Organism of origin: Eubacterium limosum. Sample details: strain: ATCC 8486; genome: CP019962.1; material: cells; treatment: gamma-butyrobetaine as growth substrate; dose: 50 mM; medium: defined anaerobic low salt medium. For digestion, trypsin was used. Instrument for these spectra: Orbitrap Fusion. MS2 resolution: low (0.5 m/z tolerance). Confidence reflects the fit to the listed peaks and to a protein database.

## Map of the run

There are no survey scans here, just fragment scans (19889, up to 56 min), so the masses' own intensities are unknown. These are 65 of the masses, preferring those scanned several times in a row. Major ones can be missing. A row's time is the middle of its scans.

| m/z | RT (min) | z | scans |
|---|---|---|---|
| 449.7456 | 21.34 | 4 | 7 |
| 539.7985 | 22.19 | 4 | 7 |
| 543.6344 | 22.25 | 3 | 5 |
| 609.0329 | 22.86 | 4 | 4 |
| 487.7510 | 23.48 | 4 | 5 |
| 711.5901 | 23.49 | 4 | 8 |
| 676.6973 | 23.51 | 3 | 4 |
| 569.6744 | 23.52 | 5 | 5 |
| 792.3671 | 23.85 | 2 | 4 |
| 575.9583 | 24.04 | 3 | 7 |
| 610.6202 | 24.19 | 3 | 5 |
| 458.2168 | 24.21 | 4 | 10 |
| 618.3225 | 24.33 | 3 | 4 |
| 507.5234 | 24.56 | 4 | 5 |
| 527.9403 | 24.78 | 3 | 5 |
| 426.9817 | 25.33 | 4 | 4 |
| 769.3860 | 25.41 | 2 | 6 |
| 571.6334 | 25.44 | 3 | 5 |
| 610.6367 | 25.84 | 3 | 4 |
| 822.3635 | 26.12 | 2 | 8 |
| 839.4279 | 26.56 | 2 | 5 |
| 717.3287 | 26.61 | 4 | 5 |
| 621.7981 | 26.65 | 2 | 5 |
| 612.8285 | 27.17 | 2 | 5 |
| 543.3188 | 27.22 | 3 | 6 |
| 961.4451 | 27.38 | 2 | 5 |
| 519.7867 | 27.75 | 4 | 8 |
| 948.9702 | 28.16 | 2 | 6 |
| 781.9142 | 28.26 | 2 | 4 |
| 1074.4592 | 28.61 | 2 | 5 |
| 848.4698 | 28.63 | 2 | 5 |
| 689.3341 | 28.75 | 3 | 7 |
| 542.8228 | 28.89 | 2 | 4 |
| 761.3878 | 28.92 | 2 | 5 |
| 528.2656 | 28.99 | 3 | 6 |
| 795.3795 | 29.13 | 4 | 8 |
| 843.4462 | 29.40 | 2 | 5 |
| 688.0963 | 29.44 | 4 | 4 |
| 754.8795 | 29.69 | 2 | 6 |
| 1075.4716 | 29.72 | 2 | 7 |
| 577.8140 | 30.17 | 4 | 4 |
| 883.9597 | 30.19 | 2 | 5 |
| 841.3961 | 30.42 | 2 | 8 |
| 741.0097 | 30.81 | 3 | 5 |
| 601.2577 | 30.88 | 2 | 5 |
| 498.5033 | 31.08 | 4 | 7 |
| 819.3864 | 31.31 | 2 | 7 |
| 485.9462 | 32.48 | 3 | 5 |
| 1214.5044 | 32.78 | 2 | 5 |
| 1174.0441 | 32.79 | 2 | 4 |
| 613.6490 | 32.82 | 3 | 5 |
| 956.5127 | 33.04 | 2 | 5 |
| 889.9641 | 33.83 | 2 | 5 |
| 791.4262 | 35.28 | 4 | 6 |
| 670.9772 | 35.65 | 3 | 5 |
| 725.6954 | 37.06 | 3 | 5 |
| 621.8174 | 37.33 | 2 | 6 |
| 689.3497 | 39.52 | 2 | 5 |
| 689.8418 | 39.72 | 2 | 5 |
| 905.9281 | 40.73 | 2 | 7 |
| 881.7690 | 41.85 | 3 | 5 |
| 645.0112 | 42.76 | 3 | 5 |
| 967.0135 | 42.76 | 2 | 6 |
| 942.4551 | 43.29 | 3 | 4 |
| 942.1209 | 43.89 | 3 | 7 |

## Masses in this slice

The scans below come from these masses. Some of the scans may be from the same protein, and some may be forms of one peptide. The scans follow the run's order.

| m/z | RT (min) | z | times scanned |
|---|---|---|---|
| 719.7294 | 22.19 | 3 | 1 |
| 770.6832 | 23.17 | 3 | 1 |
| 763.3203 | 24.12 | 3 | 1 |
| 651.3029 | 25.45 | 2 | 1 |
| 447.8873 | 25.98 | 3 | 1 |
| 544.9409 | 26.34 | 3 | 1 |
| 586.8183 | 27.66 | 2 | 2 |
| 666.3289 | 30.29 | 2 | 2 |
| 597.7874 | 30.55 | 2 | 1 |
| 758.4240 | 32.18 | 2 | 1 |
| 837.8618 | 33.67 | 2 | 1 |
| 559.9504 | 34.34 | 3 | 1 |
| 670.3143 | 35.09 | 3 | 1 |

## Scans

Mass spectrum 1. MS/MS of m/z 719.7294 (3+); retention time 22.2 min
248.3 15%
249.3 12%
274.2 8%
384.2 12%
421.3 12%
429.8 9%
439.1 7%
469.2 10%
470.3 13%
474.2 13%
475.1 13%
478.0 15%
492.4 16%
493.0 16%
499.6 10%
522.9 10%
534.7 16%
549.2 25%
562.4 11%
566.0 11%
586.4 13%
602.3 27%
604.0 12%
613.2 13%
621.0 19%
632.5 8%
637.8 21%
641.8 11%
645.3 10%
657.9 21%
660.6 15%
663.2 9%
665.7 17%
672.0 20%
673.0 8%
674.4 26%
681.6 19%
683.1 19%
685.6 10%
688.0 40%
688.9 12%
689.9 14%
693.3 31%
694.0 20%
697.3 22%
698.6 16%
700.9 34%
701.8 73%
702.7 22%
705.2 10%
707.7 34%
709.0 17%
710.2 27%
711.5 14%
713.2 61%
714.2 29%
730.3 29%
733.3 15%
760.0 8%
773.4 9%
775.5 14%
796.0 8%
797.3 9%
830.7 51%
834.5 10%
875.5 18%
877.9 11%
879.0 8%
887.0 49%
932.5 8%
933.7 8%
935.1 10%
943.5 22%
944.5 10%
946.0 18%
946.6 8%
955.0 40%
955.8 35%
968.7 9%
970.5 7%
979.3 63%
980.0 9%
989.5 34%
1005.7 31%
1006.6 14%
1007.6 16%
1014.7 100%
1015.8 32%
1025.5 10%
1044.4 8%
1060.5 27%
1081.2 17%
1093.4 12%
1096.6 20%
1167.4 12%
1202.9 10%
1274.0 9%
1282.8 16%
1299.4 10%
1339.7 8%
Interpretation: no confident match

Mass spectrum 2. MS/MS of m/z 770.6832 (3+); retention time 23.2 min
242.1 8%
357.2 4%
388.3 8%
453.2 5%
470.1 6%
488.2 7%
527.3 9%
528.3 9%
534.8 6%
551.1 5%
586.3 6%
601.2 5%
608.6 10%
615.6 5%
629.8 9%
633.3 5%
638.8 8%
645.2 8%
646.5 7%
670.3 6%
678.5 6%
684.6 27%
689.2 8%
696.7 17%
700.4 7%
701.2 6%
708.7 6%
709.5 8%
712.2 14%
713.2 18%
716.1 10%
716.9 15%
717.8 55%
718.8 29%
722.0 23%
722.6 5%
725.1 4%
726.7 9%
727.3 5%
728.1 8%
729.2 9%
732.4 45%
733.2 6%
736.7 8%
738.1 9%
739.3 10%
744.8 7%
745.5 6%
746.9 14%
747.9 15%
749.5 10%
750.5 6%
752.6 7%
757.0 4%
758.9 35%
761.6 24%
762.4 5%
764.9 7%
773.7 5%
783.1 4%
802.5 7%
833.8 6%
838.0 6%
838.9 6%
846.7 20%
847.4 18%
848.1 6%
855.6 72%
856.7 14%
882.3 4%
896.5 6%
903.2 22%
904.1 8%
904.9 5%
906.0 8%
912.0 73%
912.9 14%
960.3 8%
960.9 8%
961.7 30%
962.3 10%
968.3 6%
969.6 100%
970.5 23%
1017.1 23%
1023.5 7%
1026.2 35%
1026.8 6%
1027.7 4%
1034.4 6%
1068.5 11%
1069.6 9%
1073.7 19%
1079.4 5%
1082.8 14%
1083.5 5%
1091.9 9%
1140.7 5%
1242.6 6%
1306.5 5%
Interpretation: DGSIDIC[+57.0215]GTDHAPHSDEDKLK
Confidence in the match: confident
Source protein: Dihydroorotase (PTZ04_17430, A0ABT5UW21)
Assignments: 242.1 (y2-18 or b3-18), 388.3 (y3), 488.2 (b5), 586.3 (b11^2), 601.2 (b6), 608.6 (y16^3), 638.8 (y11^2), 670.3 (b13^2), 684.6 (y18^3 or b19^3), 696.7 (y12^2), 732.4 (y20^3), 746.9 (y13^2), 855.6 (y15^2), 903.2 (y16-18^2), 912.0 (y16^2), 961.7 (b18^2), 969.6 (y17^2), 1017.1 (b19-18^2 or y18-18^2), 1026.2 (y18^2 or b19^2), 1034.4 (b10), 1068.5 (y9), 1073.7 (b20-18^2), 1082.8 (b20^2), 1242.6 (b12)

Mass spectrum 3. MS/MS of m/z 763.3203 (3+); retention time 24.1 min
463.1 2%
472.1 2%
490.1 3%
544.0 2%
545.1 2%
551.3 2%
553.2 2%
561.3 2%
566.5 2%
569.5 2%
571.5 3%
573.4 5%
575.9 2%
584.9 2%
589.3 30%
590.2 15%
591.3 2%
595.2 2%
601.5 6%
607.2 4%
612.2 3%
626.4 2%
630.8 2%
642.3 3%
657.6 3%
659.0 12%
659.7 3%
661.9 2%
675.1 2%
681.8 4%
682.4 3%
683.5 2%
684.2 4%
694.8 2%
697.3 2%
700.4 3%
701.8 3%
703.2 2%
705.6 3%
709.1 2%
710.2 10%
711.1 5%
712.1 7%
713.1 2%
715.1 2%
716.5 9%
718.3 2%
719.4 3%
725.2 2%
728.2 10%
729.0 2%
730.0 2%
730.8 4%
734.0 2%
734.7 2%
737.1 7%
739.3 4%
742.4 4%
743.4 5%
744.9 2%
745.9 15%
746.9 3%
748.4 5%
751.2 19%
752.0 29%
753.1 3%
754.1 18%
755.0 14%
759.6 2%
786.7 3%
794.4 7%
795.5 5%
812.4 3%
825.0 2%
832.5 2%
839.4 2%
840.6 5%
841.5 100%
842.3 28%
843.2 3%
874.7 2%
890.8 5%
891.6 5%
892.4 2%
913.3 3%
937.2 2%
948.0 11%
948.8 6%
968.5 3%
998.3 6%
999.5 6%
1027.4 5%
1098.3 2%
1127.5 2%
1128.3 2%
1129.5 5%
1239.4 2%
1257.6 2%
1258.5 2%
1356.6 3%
Interpretation: EYTNVYSNDGHNVDN[+0.9840]EGTMK
Confidence in the match: tentative
Other possibilities: EYTNVYSNDGHN[+0.9840]VDNEGTMK [doubtful]; EYTNVYSN[+0.9840]DGHNVDNEGTMK [doubtful]
Source protein: Dihydroorotase (PTZ04_17430, A0ABT5UW21)
Assignments (first sequence): 589.3 (b5-18), 590.2 (b5-18 13C), 607.2 (b5), 659.0 (y12^2), 716.5 (y13^2), 751.2 (y14-18^2 or y14-17^2), 841.5 (y15^2), 948.0 (y17^2)

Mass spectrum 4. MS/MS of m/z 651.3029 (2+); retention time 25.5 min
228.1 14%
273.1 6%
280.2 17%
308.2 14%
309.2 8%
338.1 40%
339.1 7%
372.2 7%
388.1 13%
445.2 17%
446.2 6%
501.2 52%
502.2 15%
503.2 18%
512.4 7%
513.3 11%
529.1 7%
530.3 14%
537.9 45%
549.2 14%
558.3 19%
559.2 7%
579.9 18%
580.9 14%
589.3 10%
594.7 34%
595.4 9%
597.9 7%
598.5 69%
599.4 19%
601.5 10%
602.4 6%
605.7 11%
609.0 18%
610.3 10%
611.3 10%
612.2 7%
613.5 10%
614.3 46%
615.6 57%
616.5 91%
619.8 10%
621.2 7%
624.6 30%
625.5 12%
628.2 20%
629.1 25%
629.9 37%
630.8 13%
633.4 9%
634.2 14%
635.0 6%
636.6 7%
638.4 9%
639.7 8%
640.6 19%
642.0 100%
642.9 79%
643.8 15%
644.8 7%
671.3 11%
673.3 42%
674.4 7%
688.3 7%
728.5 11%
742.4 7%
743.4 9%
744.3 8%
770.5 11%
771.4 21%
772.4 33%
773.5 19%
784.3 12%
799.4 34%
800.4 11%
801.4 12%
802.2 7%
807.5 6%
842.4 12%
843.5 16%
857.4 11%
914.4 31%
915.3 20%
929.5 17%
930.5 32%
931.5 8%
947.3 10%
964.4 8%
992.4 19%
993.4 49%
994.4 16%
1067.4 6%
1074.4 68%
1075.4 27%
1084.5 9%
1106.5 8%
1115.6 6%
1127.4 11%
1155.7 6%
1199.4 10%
Interpretation: INC[+57.0215]DGQLYYR
Confidence in the match: confident
Source protein: Citrate synthase (B2M23_17935, A0A1H0MUU0)
Assignments: 228.1 (b2), 338.1 (y2), 388.1 (b3), 501.2 (y3), 502.2 (y3 13C), 503.2 (b4), 537.9 (y8^2), 594.7 (y9^2), 614.3 (y4), 642.0 (precursor-18^2), 671.3 (b6-17), 688.3 (b6), 742.4 (y5), 799.4 (y6), 800.4 (y6 13C), 801.4 (b7), 802.2 (b7 13C), 914.4 (y7), 915.3 (y7 13C), 947.3 (b8-17), 964.4 (b8), 1074.4 (y8), 1075.4 (y8 13C), 1127.4 (b9)

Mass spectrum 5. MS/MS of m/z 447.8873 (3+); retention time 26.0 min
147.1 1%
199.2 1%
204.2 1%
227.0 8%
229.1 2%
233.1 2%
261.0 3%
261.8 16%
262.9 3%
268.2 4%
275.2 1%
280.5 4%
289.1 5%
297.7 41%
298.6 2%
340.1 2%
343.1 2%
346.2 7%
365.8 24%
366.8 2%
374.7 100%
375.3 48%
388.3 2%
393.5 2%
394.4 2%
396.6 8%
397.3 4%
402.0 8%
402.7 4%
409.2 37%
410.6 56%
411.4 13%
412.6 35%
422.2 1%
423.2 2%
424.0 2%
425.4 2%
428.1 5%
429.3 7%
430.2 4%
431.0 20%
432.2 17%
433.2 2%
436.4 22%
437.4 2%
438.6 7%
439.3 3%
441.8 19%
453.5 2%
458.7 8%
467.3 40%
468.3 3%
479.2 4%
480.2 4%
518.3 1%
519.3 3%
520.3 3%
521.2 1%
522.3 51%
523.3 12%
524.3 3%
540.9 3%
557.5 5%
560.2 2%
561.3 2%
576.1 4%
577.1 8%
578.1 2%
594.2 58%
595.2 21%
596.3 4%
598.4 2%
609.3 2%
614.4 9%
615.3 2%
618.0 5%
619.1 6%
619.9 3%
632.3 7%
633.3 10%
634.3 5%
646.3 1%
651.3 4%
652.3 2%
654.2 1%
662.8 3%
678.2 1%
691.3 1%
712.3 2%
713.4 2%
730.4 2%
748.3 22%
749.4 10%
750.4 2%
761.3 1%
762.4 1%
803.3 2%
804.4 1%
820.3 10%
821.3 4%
Interpretation: NNHIDPELFDK
Confidence in the match: confident
Source protein: Citrate synthase (B2M23_17935, A0A1H0MUU0)
Assignments: 229.1 (b2), 261.8 (y4^2), 297.7 (b5^2), 346.2 (b6^2), 365.8 (y6-18^2 or y9-18^3), 374.7 (y6^2), 409.2 (y3), 410.6 (b7^2), 441.8 (precursor-18^3), 467.3 (b8^2), 479.2 (b4), 522.3 (y4), 523.3 (y4 13C), 594.2 (b5), 595.2 (b5 13C), 614.4 (y10^2), 633.3 (y5-18), 634.3 (y5-18 13C), 651.3 (y5), 652.3 (y5 13C), 748.3 (y6), 749.4 (y6 13C), 820.3 (b7), 821.3 (b7 13C)

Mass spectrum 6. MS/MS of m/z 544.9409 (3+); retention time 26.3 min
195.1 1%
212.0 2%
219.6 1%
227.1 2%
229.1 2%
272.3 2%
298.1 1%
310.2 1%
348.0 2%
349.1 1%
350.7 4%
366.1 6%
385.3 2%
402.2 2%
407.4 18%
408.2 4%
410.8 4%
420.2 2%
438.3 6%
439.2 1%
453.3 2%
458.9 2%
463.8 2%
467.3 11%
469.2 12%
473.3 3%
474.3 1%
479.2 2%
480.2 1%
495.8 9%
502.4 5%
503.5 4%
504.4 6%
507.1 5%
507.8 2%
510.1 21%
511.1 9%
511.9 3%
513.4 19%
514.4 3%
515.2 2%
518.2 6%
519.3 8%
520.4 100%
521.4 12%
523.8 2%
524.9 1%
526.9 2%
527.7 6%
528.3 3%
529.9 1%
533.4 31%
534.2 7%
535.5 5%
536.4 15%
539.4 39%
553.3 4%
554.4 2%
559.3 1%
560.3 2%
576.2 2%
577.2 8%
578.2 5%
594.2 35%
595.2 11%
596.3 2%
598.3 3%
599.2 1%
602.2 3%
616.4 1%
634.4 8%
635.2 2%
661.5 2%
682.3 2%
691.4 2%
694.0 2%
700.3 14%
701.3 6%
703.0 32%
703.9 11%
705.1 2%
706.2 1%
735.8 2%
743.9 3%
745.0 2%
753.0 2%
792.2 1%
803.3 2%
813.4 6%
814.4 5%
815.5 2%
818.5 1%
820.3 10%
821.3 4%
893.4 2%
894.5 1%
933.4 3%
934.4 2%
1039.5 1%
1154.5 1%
Relative to scan 5, this peptide measures about 291.16 Da heavier. Recurring here: scan 5's b2, b4, b5, b7, b7^2 and b8^2. Shifted by that mass, divided by the ion's charge: scan 5's y3 to 700.3 (y5 here), y4 to 813.4 (y6 here), y4^2 to 407.4 (y6^2 here), y6^2 to 520.4 (y8^2 here).
Interpretation: NNHIDPELFDKYK
Confidence in the match: confident
Source protein: Citrate synthase (B2M23_17935, A0A1H0MUU0)
Assignments: 229.1 (b2), 348.0 (b3-18), 350.7 (y5^2), 366.1 (b3), 407.4 (y6^2), 410.8 (b7^2), 438.3 (y3), 439.2 (y3 13C), 467.3 (b8^2), 469.2 (y11^3), 479.2 (b4), 520.4 (y8^2), 553.3 (y4), 554.4 (y4 13C), 577.2 (b5-17), 594.2 (b5), 595.2 (b5 13C), 598.3 (b10^2), 634.4 (y10^2), 700.3 (y5), 701.3 (y5 13C), 703.0 (y11^2), 743.9 (b12^2), 813.4 (y6), 820.3 (b7), 821.3 (b7 13C), 933.4 (b8), 934.4 (b8 13C)

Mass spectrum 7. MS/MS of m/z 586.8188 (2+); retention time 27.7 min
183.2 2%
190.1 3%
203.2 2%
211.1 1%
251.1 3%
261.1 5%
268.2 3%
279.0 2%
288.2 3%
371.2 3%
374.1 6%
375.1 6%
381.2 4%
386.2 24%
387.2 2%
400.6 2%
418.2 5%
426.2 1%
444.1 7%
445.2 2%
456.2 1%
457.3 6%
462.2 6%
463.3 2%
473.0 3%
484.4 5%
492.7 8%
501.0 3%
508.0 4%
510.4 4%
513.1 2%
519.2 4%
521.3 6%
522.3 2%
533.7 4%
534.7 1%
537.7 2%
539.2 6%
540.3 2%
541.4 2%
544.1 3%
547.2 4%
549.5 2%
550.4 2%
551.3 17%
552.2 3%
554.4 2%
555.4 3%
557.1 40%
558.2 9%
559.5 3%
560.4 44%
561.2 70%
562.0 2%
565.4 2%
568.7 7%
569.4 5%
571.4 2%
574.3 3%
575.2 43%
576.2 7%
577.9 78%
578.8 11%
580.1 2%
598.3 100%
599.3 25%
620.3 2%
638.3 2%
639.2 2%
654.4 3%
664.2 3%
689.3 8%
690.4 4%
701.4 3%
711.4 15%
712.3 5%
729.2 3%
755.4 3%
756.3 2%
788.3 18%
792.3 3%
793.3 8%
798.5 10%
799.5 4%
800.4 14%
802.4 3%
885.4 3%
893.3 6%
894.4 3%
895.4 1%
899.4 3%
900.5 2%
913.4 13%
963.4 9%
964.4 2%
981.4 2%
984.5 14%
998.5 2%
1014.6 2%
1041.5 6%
Interpretation: ASDTSIPNVLR
Confidence in the match: confident
Source protein: Citrate synthase (B2M23_17935, A0A1H0MUU0)
Assignments: 288.2 (y2), 444.1 (b5-18), 445.2 (b5-18 13C), 462.2 (b5), 463.3 (b5 13C), 484.4 (y4-17), 551.3 (y10^2), 557.1 (b6-18), 558.2 (b6-18 13C), 575.2 (b6), 576.2 (b6 13C), 577.9 (precursor-18^2), 598.3 (y5), 599.3 (y5 13C), 654.4 (b7-18), 711.4 (y6), 712.3 (y6 13C), 798.5 (y7), 799.5 (y7 13C), 885.4 (b9), 899.4 (y8), 900.5 (y8 13C), 998.5 (b10)

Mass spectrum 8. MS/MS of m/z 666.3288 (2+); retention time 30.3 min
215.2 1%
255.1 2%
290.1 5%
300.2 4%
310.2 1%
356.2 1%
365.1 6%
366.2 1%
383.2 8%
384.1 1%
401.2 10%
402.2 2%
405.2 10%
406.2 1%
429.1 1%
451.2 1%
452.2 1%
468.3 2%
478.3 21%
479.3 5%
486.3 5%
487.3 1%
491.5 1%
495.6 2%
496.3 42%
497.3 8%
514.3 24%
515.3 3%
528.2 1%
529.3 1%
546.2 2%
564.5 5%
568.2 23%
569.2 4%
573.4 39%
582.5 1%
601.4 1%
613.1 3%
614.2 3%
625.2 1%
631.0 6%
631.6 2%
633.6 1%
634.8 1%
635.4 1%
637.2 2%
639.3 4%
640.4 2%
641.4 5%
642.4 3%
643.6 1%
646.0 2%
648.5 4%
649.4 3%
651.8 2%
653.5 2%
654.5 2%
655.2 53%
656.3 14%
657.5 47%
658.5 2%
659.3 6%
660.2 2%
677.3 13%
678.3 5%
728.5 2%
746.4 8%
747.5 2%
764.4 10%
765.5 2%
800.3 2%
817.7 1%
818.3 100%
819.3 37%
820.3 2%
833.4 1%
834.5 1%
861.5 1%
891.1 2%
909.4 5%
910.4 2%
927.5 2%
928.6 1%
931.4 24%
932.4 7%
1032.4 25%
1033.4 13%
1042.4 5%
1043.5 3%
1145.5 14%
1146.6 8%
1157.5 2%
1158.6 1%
Interpretation: SVLTLYSYDDR
Confidence in the match: confident
Source protein: Citrate synthase (B2M23_17935, A0A1H0MUU0)
Assignments: 290.1 (y2), 300.2 (b3), 383.2 (b4-18), 384.1 (b4-18 13C), 401.2 (b4), 402.2 (b4 13C), 405.2 (y3), 406.2 (y3 13C), 486.3 (a5), 496.3 (b5-18), 497.3 (b5-18 13C), 514.3 (b5), 515.3 (b5 13C), 568.2 (y4), 569.2 (y4 13C), 573.4 (y9^2), 655.2 (y5), 656.3 (y5 13C), 657.5 (precursor-18^2), 659.3 (b6-18), 660.2 (b6-18 13C), 677.3 (b6), 678.3 (b6 13C), 746.4 (b7-18), 747.5 (b7-18 13C), 764.4 (b7), 765.5 (b7 13C), 818.3 (y6), 819.3 (y6 13C), 909.4 (b8-18), 910.4 (b8-18 13C), 927.5 (b8), 928.6 (b8 13C), 931.4 (y7), 932.4 (y7 13C), 1032.4 (y8), 1033.4 (y8 13C), 1042.4 (b9), 1043.5 (b9 13C), 1145.5 (y9), 1146.6 (y9 13C), 1157.5 (b10), 1158.6 (b10 13C)

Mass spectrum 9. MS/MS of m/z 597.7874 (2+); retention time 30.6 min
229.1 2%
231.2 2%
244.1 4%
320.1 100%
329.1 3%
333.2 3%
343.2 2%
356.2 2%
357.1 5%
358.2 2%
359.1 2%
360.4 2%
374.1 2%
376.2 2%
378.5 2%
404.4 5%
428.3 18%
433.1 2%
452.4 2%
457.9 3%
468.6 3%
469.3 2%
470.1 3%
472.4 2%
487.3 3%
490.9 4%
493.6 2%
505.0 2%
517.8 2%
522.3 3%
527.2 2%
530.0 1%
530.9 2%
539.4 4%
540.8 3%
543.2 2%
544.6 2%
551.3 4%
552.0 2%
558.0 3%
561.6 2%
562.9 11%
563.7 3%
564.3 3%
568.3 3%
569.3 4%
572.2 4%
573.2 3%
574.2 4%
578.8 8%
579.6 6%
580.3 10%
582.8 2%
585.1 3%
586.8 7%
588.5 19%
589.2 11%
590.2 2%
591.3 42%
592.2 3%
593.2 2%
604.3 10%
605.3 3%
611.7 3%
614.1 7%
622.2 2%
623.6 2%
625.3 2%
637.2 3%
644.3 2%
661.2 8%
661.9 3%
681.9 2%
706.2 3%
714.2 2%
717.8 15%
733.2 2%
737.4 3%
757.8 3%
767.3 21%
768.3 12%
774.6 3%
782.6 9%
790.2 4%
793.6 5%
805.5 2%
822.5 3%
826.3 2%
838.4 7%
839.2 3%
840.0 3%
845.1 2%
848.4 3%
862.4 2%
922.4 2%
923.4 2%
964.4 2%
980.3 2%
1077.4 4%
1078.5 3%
Interpretation: GGEIAYDNGSLV
Confidence in the match: confident
Source protein: Dihydroorotase (PTZ04_17430, A0ABT5UW21)
Assignments: 244.1 (b3), 329.1 (a4), 428.3 (b5), 588.5 (precursor-18^2), 591.3 (b6), 592.2 (b6 13C), 604.3 (y6), 605.3 (y6 13C), 706.2 (b7), 767.3 (y7), 768.3 (y7 13C), 838.4 (y8), 839.2 (y8 13C), 1077.4 (b11), 1078.5 (b11 13C)

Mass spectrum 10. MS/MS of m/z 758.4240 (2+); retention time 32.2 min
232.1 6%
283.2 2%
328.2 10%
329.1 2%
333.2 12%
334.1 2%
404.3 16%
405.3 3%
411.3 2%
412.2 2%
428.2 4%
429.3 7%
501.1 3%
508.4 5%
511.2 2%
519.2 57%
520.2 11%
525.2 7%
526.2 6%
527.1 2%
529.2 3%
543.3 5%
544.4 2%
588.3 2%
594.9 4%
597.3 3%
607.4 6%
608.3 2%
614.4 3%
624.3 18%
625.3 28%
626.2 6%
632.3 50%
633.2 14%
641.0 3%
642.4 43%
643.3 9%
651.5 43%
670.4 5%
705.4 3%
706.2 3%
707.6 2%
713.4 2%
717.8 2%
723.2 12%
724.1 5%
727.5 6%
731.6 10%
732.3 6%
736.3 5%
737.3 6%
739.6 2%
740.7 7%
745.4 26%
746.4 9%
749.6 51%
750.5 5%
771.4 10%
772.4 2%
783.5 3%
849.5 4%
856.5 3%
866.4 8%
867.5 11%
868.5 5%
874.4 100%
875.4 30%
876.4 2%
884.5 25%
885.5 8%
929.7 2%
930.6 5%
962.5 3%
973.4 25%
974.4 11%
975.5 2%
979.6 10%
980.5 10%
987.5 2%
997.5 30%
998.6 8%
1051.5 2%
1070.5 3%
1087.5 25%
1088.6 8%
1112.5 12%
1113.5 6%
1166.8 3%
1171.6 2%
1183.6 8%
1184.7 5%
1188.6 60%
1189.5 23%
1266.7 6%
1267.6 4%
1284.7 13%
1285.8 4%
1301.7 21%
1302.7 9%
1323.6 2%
Interpretation: TLITNVEIIDATGR
Confidence in the match: confident
Source protein: Dihydroorotase (PTZ04_17430, A0ABT5UW21)
Assignments: 232.1 (y2), 328.2 (b3), 333.2 (y3), 404.3 (y4), 405.3 (y4 13C), 411.3 (b4-18), 429.3 (b4), 501.1 (y5-18), 519.2 (y5), 520.2 (y5 13C), 525.2 (b5-18), 543.3 (b5), 624.3 (b6-18), 625.3 (b6-17), 626.2 (b6-17 13C), 632.3 (y6), 633.2 (y6 13C), 642.4 (b6), 643.3 (b6 13C), 651.5 (y12^2), 745.4 (y7), 746.4 (y7 13C), 749.6 (precursor-18^2), 771.4 (b7), 772.4 (b7 13C), 866.4 (b8-18), 867.5 (b8-17), 868.5 (b8-17 13C), 874.4 (y8), 875.4 (y8 13C), 884.5 (b8), 885.5 (b8 13C), 973.4 (y9), 974.4 (y9 13C), 979.6 (b9-18), 997.5 (b9), 998.6 (b9 13C), 1070.5 (y10-17), 1087.5 (y10), 1088.6 (y10 13C), 1112.5 (b10), 1113.5 (b10 13C), 1171.6 (y11-17), 1183.6 (b11), 1184.7 (b11 13C), 1188.6 (y11), 1189.5 (y11 13C), 1266.7 (b12-18), 1284.7 (b12), 1285.8 (b12 13C), 1301.7 (y12), 1302.7 (y12 13C), 1323.6 (b13-18)

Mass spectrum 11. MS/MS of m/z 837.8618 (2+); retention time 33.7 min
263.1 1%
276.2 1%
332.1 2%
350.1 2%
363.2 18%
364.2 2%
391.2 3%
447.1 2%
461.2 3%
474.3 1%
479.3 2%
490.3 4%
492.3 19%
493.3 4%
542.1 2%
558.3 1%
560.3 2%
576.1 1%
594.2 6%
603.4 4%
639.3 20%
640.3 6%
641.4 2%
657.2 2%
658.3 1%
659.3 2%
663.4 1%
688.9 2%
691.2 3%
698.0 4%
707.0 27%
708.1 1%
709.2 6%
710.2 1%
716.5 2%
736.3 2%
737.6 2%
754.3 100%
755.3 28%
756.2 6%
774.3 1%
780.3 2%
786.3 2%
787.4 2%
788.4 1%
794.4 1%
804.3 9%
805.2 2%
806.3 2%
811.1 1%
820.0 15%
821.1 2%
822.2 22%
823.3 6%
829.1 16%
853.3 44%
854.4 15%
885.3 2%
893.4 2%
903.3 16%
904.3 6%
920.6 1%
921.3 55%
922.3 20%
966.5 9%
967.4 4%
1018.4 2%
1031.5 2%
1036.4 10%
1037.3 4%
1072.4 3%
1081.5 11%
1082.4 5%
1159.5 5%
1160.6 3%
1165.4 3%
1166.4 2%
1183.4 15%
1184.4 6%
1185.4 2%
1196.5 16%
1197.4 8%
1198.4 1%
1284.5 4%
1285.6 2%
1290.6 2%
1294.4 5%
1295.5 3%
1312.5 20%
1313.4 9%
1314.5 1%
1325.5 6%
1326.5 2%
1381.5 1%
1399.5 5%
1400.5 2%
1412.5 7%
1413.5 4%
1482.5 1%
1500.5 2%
Interpretation: DFSEDDLVDFESTR
Confidence in the match: confident
Source protein: Dihydroorotase (PTZ04_17430, A0ABT5UW21)
Assignments: 332.1 (b3-18), 363.2 (y3), 364.2 (y3 13C), 461.2 (b4-18), 479.3 (b4), 492.3 (y4), 493.3 (y4 13C), 594.2 (b5), 639.3 (y5), 640.3 (y5 13C), 691.2 (b6-18), 707.0 (y12^2), 709.2 (b6), 710.2 (b6 13C), 754.3 (y6), 755.3 (y6 13C), 780.3 (y13^2), 804.3 (b7-18), 805.2 (b7-18 13C), 822.2 (b7), 823.3 (b7 13C), 829.1 (precursor-18^2), 853.3 (y7), 854.4 (y7 13C), 903.3 (b8-18), 921.3 (b8), 922.3 (b8 13C), 966.5 (y8), 967.4 (y8 13C), 1036.4 (b9), 1037.3 (b9 13C), 1081.5 (y9), 1082.4 (y9 13C), 1165.4 (b10-18), 1166.4 (b10-18 13C), 1183.4 (b10), 1184.4 (b10 13C), 1196.5 (y10), 1197.4 (y10 13C), 1284.5 (a11), 1294.4 (b11-18), 1312.5 (b11), 1313.4 (b11 13C), 1325.5 (y11), 1326.5 (y11 13C), 1399.5 (b12), 1400.5 (b12 13C), 1412.5 (y12), 1413.5 (y12 13C), 1500.5 (b13)

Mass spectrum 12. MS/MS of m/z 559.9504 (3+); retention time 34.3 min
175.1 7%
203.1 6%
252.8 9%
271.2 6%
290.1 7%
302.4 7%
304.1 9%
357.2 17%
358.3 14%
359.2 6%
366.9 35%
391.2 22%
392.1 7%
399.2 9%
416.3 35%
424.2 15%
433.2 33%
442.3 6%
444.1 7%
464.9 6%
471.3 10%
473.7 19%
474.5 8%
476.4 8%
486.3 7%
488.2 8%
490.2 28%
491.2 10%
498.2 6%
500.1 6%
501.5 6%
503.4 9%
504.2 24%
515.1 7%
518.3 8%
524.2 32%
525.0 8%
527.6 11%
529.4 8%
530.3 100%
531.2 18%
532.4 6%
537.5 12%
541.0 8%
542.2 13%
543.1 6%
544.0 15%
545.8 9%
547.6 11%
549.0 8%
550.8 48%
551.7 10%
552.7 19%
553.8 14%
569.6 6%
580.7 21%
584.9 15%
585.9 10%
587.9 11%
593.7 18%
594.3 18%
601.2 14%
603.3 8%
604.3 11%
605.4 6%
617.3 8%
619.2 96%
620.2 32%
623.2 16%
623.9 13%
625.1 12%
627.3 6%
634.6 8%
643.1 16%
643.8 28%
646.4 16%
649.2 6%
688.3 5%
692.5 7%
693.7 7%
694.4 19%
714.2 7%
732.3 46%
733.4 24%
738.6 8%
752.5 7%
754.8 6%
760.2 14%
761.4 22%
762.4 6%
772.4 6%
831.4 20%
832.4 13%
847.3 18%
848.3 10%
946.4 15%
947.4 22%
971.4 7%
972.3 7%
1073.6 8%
Interpretation: YAGDLVLVDLDAEER
Confidence in the match: confident
Source protein: Dihydroorotase (PTZ04_17430, A0ABT5UW21)
Assignments: 175.1 (y1), 304.1 (y2), 366.9 (b7^2), 416.3 (b8^2), 424.2 (y7^2), 433.2 (y3), 473.7 (y8^2 or b9^2), 504.2 (y4), 530.3 (y9^2 or b10^2), 587.9 (b11^2), 619.2 (y5 or b6), 627.3 (y11-18^2), 732.3 (y6), 733.4 (y6 13C), 831.4 (b8), 832.4 (b8 13C), 847.3 (y7), 848.3 (y7 13C), 946.4 (y8 or b9)

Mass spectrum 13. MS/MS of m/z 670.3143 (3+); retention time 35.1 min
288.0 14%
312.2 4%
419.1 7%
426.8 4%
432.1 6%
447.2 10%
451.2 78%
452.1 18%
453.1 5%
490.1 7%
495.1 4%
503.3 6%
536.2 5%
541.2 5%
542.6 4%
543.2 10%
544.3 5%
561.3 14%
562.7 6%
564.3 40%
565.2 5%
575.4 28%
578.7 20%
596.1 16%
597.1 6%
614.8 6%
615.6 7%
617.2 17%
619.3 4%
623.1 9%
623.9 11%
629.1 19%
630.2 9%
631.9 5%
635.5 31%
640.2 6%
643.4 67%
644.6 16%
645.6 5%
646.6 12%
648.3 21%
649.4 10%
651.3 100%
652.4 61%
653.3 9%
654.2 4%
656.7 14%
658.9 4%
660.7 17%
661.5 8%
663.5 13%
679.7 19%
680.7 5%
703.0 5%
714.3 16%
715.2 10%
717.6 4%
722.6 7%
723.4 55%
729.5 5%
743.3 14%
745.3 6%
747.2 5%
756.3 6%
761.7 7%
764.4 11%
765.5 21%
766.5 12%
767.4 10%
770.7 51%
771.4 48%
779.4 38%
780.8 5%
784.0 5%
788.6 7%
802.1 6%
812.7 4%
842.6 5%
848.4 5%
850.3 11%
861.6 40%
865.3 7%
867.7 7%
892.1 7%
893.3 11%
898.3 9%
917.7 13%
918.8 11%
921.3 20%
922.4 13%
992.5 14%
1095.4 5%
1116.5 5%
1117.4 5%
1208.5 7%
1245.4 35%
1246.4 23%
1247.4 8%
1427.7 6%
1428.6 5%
Interpretation: NVNDWNDEEEISIYLR
Confidence in the match: confident
Source protein: Citrate synthase (B2M23_17935, A0A1H0MUU0)
Assignments: 447.2 (y7^2), 451.2 (y3), 452.1 (y3 13C), 564.3 (y4), 565.2 (y4 13C), 623.1 (b10^2), 629.1 (b5), 630.2 (b5 13C), 651.3 (y5), 679.7 (b11^2), 714.3 (b12-18^2), 723.4 (b12^2), 743.3 (b6), 764.4 (y6), 770.7 (b13-18^2), 784.0 (y12^2), 861.6 (b14^2), 898.3 (y14^2), 917.7 (b15^2), 1116.5 (b9), 1245.4 (b10), 1246.4 (b10 13C)

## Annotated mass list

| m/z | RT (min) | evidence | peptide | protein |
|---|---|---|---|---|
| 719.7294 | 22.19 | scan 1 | not assigned | - |
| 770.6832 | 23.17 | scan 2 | DGSIDIC[+57.0215]GTDHAPHSDEDKLK | Dihydroorotase (A0ABT5UW21) |
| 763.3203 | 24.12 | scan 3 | EYTNVYSNDGHNVDN[+0.9840]EGTMK (site uncertain) | Dihydroorotase (A0ABT5UW21) |
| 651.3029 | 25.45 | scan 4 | INC[+57.0215]DGQLYYR | Citrate synthase (A0A1H0MUU0) |
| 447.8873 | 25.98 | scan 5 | NNHIDPELFDK | Citrate synthase (A0A1H0MUU0) |
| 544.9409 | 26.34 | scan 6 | NNHIDPELFDKYK | Citrate synthase (A0A1H0MUU0) |
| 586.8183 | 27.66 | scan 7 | ASDTSIPNVLR | Citrate synthase (A0A1H0MUU0) |
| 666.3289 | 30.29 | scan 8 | SVLTLYSYDDR | Citrate synthase (A0A1H0MUU0) |
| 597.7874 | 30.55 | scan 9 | GGEIAYDNGSLV | Dihydroorotase (A0ABT5UW21) |
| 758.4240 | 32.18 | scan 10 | TLITNVEIIDATGR | Dihydroorotase (A0ABT5UW21) |
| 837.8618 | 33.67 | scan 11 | DFSEDDLVDFESTR | Dihydroorotase (A0ABT5UW21) |
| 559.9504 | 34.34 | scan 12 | YAGDLVLVDLDAEER | Dihydroorotase (A0ABT5UW21) |
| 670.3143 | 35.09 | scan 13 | NVNDWNDEEEISIYLR | Citrate synthase (A0A1H0MUU0) |

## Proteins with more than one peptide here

- Scans 2, 3, 9, 10, 11 and 12: 6 peptides of Dihydroorotase (PTZ04_17430, A0ABT5UW21). These scans cover residues 3-16, 131-164, 263-283, 335-349 and 379-390 of its 390 residues.
- Scans 4, 5, 6, 7, 8 and 13: 6 peptides of Citrate synthase (B2M23_17935, A0A1H0MUU0). These scans cover residues 22-34, 68-77, 151-172 and 297-312 of its 453 residues.